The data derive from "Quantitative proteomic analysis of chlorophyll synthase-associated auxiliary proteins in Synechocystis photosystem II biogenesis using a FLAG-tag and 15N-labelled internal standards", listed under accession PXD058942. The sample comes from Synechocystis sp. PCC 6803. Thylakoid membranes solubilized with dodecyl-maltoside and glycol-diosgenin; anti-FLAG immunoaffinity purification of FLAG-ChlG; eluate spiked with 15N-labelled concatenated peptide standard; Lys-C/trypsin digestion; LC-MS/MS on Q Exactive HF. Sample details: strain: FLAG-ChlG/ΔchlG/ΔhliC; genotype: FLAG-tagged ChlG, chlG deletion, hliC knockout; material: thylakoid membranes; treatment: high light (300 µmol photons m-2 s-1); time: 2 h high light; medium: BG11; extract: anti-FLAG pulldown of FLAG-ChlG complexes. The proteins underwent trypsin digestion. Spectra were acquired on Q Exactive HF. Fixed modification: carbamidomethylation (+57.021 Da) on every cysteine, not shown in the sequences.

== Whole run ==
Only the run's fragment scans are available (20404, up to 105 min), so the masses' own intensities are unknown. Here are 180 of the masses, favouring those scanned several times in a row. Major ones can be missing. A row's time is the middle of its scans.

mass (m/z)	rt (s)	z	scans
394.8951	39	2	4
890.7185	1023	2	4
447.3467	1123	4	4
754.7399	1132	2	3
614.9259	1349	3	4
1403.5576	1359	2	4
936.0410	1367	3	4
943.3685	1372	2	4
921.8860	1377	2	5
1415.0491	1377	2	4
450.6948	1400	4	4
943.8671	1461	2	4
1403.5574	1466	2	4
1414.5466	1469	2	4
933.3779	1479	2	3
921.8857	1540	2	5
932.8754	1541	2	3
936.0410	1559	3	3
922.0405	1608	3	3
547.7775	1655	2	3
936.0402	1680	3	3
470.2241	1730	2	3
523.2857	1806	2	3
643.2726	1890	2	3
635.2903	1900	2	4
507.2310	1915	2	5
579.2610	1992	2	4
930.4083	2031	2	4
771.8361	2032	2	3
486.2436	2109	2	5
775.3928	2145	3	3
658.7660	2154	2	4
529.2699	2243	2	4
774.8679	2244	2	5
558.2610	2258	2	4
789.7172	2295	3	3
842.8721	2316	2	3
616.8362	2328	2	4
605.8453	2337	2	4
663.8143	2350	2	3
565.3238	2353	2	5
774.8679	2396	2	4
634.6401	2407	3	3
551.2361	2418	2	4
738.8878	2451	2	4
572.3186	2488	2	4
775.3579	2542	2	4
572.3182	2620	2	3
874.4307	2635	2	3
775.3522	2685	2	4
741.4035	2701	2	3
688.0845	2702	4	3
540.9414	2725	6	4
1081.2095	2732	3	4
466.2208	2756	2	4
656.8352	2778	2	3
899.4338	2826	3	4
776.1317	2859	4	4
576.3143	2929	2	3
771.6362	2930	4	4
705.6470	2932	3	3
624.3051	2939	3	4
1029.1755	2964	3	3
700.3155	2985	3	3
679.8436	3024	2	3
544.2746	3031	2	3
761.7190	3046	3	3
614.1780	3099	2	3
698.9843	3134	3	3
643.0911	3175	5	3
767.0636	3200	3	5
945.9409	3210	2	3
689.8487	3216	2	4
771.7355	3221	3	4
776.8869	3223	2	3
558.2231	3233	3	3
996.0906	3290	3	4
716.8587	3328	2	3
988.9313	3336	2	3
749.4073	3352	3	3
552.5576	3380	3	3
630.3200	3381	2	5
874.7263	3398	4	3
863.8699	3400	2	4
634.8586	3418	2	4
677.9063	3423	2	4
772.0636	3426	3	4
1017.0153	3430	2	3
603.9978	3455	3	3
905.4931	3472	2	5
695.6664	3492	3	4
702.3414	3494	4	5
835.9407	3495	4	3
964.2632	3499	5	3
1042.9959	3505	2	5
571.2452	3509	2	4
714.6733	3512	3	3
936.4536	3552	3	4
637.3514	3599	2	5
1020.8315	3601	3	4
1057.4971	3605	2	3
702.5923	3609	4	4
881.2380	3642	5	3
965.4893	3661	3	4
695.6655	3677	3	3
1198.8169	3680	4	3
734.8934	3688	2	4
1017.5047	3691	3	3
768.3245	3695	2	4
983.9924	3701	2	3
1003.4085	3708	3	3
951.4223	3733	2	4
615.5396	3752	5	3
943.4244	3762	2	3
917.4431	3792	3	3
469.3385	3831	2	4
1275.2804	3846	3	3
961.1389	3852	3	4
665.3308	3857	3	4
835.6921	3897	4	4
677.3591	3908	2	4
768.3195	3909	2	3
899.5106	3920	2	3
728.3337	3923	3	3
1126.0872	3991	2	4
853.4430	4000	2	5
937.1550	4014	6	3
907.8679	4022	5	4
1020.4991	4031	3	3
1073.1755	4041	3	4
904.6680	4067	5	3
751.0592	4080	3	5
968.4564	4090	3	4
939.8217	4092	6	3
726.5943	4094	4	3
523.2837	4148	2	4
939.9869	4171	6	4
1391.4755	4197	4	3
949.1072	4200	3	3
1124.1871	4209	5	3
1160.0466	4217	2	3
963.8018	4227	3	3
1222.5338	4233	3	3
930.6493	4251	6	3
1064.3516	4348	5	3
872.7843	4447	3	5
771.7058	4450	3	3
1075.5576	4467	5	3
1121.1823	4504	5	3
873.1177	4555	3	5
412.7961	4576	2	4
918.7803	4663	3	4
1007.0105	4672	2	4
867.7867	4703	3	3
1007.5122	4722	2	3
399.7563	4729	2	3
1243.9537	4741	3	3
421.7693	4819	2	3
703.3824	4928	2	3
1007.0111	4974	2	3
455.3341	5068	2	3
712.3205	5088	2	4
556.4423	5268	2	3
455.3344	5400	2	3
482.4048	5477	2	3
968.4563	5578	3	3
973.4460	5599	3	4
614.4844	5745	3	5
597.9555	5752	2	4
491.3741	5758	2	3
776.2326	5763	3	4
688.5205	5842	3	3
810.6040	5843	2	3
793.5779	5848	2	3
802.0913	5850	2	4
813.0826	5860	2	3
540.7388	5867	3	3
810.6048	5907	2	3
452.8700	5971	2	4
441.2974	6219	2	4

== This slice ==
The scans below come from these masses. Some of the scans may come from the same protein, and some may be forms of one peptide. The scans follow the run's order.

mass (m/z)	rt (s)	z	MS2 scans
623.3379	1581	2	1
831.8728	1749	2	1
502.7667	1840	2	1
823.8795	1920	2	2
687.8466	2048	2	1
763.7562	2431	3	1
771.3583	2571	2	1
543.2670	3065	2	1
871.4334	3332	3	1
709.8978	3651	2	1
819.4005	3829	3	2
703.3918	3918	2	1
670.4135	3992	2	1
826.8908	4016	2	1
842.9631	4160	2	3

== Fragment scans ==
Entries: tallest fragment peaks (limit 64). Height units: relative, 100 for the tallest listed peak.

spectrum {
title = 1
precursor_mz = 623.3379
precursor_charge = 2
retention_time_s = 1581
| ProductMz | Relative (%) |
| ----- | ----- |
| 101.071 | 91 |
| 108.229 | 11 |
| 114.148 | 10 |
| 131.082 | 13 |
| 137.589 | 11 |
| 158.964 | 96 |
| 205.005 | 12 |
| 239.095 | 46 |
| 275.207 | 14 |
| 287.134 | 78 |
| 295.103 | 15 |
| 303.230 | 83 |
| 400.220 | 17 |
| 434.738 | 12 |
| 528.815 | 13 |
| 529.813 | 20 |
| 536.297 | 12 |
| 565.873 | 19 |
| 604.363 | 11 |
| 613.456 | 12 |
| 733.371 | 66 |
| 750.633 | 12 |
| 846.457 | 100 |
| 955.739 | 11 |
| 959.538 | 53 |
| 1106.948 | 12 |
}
Putative peptide: SAQILAEEEKK
How sure: 0.90
Protein: ATP synthase subunit b (atpF, P27181)
Peaks accounted for: Imm-Q at 101.071 | a2 at 131.082 | y2 at 275.207 | b3 at 287.134 | b4 at 400.220 | y6 at 733.371 | y7 at 846.457 | y8 at 959.538

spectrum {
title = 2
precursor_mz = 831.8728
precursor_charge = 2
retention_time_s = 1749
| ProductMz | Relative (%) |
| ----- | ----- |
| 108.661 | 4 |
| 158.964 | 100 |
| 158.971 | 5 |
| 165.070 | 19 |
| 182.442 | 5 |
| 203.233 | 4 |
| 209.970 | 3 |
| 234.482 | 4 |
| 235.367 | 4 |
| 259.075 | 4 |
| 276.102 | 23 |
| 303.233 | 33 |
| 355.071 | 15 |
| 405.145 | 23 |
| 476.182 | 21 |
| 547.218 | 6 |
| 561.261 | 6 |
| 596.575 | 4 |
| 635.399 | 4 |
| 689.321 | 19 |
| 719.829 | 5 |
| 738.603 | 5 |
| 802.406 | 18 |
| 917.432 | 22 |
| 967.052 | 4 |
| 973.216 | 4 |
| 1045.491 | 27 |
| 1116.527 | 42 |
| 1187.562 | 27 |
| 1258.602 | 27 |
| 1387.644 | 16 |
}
Putative peptide: M(+15.99)QEAAAQDLGAEQER
How sure: 0.99
Protein: ATP synthase subunit b (atpF, P27181)
Peaks accounted for: b2-NH3 at 259.075 | b2 at 276.102 | b3 at 405.145 | b4 at 476.182 | b5 at 547.218 | y4 at 561.261 | y6 at 689.321 | y7 at 802.406 | y8 at 917.432 | y9 at 1045.491 | y10 at 1116.527 | y11 at 1187.562 | y12 at 1258.602 | y13 at 1387.644

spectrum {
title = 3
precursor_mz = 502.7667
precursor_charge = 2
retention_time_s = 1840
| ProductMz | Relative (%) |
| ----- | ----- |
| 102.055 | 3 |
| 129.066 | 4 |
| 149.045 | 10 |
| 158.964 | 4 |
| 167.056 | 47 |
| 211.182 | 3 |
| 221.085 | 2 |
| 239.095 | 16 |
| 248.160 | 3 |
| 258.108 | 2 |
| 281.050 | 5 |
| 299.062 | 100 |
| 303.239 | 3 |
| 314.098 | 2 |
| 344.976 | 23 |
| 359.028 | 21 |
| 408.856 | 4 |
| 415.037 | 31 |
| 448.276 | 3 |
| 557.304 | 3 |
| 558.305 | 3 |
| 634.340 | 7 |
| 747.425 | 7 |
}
Putative peptide: EQLGESITK
How sure: 0.90
Protein: DNA-binding protein HU (hup, P73418)
Peaks accounted for: a1 at 102.055 | y2 at 248.160 | b2 at 258.108 | y4 at 448.276 | y6 at 634.340 | y7 at 747.425

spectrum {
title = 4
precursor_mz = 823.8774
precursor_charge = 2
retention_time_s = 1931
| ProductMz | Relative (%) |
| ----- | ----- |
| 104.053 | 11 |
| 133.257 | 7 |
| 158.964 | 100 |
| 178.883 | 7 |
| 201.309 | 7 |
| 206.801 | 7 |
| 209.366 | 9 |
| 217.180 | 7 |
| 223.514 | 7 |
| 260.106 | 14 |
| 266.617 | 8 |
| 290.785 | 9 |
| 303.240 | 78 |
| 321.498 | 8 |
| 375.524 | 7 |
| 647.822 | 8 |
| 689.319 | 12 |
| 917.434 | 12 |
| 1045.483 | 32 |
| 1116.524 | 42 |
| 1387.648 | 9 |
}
Against scan 2, this peptide measures about 15.99 Da lighter. The peaks in common include that scan's y6, y8, y9, y10 and y13. Shifted by that mass: that scan's b2 to 260.106.
Putative peptide: MQEAAAQDLGAEQER
How sure: 0.90
Protein: ATP synthase subunit b (atpF, P27181)
Peaks accounted for: Imm-M at 104.053 | b2 at 260.106 | y6 at 689.319 | y8 at 917.434 | y9 at 1045.483 | y10 at 1116.524 | y13 at 1387.648

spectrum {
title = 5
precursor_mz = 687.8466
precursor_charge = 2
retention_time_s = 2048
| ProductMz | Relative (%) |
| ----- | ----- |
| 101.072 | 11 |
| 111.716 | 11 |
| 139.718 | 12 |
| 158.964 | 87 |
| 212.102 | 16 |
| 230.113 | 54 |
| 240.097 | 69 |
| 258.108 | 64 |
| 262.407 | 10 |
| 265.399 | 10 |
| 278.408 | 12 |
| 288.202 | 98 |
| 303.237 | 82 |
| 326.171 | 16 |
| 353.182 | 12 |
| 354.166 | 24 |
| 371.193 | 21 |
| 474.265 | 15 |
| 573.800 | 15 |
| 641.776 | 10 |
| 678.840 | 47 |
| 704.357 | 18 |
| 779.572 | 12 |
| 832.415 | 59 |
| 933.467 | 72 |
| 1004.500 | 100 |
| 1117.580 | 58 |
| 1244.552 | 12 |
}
Putative peptide: QEIATQTEADLR
How sure: 0.99
Protein: ATP synthase subunit b (atpF, P27181)
Peaks accounted for: a1 at 101.072 | a2 at 230.113 | b2-H2O at 240.097 | b2 at 258.108 | y2 at 288.202 | b3-H2O at 353.182 | b3-NH3 at 354.166 | b3 at 371.193 | y4 at 474.265 | precursor-H2O++ at 678.840 | y6 at 704.357 | y7 at 832.415 | y8 at 933.467 | y9 at 1004.500 | y10 at 1117.580

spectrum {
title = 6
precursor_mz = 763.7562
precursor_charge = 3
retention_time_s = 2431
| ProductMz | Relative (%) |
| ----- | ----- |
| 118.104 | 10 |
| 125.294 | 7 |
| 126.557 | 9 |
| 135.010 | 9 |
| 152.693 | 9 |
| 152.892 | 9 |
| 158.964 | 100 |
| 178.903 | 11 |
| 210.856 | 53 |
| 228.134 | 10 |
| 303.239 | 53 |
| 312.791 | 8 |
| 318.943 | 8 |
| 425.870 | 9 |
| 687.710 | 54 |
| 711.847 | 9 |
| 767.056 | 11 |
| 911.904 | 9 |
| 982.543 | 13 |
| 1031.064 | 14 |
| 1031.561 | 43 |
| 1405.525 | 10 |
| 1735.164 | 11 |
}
Putative peptide: LNPPSPVQPAKPTVTVVESEAK isolated at M+1
How sure: 0.60
Protein: NAD(P) transhydrogenase subunit alpha (pntA, P73496), if the peptide is right
Peaks accounted for: b2 at 228.134 | y20+++ at 687.710 | y19++ at 982.543 | y20++ at 1031.064 | y20++ M+1 at 1031.561

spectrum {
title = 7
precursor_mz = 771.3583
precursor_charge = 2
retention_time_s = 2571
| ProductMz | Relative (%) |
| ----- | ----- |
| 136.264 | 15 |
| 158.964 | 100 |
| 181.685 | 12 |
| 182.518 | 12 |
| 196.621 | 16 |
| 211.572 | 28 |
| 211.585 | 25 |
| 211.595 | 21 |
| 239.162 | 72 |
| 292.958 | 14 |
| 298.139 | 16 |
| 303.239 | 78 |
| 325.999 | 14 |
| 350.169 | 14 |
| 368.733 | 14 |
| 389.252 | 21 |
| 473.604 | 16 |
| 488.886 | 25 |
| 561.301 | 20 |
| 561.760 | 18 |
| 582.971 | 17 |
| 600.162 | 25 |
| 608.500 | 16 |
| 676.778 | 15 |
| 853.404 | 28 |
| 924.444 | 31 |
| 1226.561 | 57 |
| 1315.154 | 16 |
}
Putative peptide: DSISNTAEYGDLTR
How sure: 0.90
Protein: Ketol-acid reductoisomerase (NADP(+)) (ilvC, P29107)
Peaks accounted for: b3-H2O at 298.139 | y3 at 389.252 | y5 at 561.301 | y10-NH3++ at 561.760 | y7 at 853.404 | y8 at 924.444 | y11 at 1226.561

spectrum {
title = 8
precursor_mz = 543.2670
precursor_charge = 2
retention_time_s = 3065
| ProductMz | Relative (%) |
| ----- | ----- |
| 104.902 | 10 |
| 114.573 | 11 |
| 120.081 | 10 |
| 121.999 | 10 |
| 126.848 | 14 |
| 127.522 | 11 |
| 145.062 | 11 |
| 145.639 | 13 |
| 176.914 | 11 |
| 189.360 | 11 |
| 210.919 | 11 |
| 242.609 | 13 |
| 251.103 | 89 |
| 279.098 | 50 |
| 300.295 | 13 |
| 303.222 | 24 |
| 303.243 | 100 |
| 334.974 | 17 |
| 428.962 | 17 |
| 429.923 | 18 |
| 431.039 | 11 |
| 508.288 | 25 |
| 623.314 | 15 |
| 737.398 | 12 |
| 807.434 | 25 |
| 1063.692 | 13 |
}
Putative peptide: DYALDIGYR
How sure: 0.90
Protein: Sll0185 protein (sll0185, Q55770)
Peaks accounted for: a2 at 251.103 | b2 at 279.098 | y4 at 508.288 | y5 at 623.314 | y7 at 807.434

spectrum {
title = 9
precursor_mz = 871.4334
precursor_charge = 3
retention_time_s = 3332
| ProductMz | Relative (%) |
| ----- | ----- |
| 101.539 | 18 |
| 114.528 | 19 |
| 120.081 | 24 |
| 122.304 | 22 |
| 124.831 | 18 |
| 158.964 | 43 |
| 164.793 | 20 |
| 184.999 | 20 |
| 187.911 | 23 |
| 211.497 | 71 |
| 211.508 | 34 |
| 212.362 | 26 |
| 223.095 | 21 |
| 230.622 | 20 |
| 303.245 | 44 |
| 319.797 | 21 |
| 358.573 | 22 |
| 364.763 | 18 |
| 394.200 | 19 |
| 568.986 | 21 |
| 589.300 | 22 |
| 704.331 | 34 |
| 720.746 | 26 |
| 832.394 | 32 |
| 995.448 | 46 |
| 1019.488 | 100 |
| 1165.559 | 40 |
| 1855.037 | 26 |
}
Putative peptide: RTYEQGQGVPALFAVYQDASGQAR
How sure: 0.90
Protein: Ketol-acid reductoisomerase (NADP(+)) (ilvC, P29107)
Peaks accounted for: Imm-F at 120.081 | y6 at 589.300 | y7 at 704.331 | y8 at 832.394 | y9 at 995.448 | b9 at 1019.488 | y11 at 1165.559

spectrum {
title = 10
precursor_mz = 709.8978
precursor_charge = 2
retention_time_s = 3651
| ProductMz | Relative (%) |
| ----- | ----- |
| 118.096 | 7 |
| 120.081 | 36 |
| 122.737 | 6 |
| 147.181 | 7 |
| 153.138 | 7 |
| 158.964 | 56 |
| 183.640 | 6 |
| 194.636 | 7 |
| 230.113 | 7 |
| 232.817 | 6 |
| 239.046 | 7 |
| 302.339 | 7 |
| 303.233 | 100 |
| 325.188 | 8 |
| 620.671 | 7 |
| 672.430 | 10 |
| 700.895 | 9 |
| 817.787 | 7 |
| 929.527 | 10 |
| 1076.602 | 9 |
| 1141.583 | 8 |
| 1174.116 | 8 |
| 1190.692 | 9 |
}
Putative peptide: QTLFEQADIILK
How sure: 0.90
Protein: NAD(P) transhydrogenase subunit alpha (pntA, P73496)
Peaks accounted for: Imm-F at 120.081 | b2 at 230.113 | b3-H2O at 325.188 | y6 at 672.430 | precursor-H2O++ at 700.895 | y8 at 929.527 | y9 at 1076.602 | b10-H2O at 1141.583

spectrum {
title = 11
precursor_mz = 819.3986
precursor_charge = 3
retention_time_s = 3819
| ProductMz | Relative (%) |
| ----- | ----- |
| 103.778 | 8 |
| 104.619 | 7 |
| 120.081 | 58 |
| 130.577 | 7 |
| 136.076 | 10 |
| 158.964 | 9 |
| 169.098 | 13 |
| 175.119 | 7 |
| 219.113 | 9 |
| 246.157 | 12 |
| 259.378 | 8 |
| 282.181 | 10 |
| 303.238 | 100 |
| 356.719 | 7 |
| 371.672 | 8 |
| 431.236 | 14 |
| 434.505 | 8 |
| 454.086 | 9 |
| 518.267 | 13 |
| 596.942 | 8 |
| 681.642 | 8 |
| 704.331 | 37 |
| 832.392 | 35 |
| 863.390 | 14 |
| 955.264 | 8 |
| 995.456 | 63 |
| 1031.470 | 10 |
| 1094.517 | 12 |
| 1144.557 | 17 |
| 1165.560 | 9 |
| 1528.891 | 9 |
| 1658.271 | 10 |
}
Relative to scan 9, this peptide measures about 156.10 Da lighter. Shared peaks include that scan's y7, y8, y9 and y11. Moved by the same mass: scan 9's b9 to 863.390 (b8 here).
Putative peptide: TYEQGQGVPALFAVYQDASGQAR
How sure: 0.99
Protein: Ketol-acid reductoisomerase (NADP(+)) (ilvC, P29107)
Peaks accounted for: Imm-F at 120.081 | Imm-Y at 136.076 | PA internal at 169.098 | y1 at 175.119 | FA internal at 219.113 | y2 at 246.157 | PAL internal at 282.181 | y4 at 431.236 | y5 at 518.267 | y7 at 704.331 | y8 at 832.392 | b8 at 863.390 | y9 at 995.456 | b10 at 1031.470 | y10 at 1094.517 | b11 at 1144.557 | y11 at 1165.560

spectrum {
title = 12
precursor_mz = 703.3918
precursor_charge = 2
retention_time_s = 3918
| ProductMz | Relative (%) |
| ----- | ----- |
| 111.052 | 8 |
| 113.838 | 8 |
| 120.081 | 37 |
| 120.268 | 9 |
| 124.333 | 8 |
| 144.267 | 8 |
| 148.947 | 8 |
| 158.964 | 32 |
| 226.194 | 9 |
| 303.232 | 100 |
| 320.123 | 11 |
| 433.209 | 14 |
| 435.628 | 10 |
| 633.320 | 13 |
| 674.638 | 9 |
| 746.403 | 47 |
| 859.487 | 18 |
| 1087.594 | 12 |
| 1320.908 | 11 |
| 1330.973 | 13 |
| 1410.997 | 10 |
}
Putative peptide: LGFDLLLETGAGAK isolated at M+1
How sure: 0.90
Protein: NAD(P) transhydrogenase subunit alpha (pntA, P73496)
Peaks accounted for: Imm-F at 120.081 | GFD internal at 320.123 | b4 at 433.209 | y7 at 633.320 | y8 at 746.403 | y9 at 859.487 | y11 at 1087.594

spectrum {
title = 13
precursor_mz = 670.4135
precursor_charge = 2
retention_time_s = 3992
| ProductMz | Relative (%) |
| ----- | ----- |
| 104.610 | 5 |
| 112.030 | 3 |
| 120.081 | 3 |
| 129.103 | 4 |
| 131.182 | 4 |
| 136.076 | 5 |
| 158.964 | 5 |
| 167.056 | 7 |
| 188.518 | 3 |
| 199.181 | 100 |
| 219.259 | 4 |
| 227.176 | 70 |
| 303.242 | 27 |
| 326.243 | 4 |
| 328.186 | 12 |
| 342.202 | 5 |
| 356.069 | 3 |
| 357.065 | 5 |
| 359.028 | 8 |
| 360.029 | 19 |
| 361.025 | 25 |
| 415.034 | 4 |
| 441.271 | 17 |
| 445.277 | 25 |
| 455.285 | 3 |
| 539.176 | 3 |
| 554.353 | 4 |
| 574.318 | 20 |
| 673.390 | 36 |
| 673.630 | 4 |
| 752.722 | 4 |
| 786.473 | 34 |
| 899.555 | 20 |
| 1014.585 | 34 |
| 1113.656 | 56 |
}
Putative peptide: LIVDLIVEGGLAK
How sure: 0.99
Protein: Ketol-acid reductoisomerase (NADP(+)) (ilvC, P29107)
Peaks accounted for: y1-H2O at 129.103 | a2 at 199.181 | b2 at 227.176 | b3 at 326.243 | IVD internal at 328.186 | DLI internal at 342.202 | b4 at 441.271 | y5 at 445.277 | LIVE internal at 455.285 | b5 at 554.353 | y6 at 574.318 | y7 at 673.390 | y8 at 786.473 | y9 at 899.555 | y10 at 1014.585 | y11 at 1113.656

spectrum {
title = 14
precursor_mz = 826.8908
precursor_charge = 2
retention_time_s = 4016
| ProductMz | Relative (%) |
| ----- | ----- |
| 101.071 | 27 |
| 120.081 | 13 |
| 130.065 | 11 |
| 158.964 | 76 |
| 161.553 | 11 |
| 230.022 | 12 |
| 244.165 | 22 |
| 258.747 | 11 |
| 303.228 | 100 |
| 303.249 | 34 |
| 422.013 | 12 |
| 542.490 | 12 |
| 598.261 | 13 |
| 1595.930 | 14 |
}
Putative peptide: DPQWAYAYWDIPK
How sure: 0.60
Protein: Sll0185 protein (sll0185, Q55770), if the peptide is right
Peaks accounted for: Imm-Q at 101.071 | y2 at 244.165 | b5 at 598.261

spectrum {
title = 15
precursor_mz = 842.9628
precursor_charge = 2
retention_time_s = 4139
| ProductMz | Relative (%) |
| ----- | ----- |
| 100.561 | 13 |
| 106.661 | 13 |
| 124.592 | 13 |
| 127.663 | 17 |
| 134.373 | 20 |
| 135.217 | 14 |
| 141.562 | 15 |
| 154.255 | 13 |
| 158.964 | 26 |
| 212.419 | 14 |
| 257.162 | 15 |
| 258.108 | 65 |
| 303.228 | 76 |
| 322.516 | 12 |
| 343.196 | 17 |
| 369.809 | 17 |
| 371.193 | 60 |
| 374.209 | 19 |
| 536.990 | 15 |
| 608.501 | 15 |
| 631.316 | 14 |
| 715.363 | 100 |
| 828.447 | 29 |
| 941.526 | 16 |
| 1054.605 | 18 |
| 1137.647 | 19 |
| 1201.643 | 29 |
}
Putative peptide: AADLIM(+15.99)ILLPDEVQK
How sure: 0.99
Protein: Ketol-acid reductoisomerase (NADP(+)) (ilvC, P29107)
Peaks accounted for: y2-H2O at 257.162 | b3 at 258.108 | a4 at 343.196 | b4 at 371.193 | LIM(+15.99) internal at 374.209 | b6 at 631.316 | y6 at 715.363 | y7 at 828.447 | y8 at 941.526 | y9 at 1054.605 | y10-CH4SO at 1137.647 | y10 at 1201.643

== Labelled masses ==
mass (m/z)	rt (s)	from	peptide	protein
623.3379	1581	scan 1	SAQILAEEEKK	atpF
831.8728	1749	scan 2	M(+15.99)QEAAAQDLGAEQER	atpF
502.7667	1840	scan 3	EQLGESITK	hup
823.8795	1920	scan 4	MQEAAAQDLGAEQER	atpF
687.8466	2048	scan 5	QEIATQTEADLR	atpF
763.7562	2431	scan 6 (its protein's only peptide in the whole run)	LNPPSPVQPAKPTVTVVESEAK isolated at M+1 (uncertain)	pntA, if the peptide is right (rests on one peptide)
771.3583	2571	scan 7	DSISNTAEYGDLTR	ilvC
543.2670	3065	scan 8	DYALDIGYR	Sll0185 protein (Q55770)
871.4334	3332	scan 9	RTYEQGQGVPALFAVYQDASGQAR	ilvC
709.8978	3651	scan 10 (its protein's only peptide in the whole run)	QTLFEQADIILK	pntA (rests on one peptide)
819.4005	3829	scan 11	TYEQGQGVPALFAVYQDASGQAR	ilvC
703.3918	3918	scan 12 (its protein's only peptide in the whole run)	LGFDLLLETGAGAK isolated at M+1	pntA (rests on one peptide)
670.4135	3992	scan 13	LIVDLIVEGGLAK	ilvC
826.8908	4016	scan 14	DPQWAYAYWDIPK (uncertain)	Sll0185 protein (Q55770), if the peptide is right
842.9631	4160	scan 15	AADLIM(+15.99)ILLPDEVQK	ilvC

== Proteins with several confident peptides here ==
- Scans 1, 2, 4 and 5: 3 peptides of ATP synthase subunit b (atpF, P27181). These scans cover residues 74-84, 108-119 and 121-135 of its 179 residues.
- Scans 7, 9, 11, 13 and 15: 5 peptides of Ketol-acid reductoisomerase (NADP(+)) (ilvC, P29107). These scans cover residues 73-87, 139-162, 234-246 and 249-262 of its 331 residues.
- Scans 10 and 12: 2 peptides of NAD(P) transhydrogenase subunit alpha (pntA, P73496). These scans cover residues 48-61 and 81-92 of its 530 residues. Scan 6 may belong here too.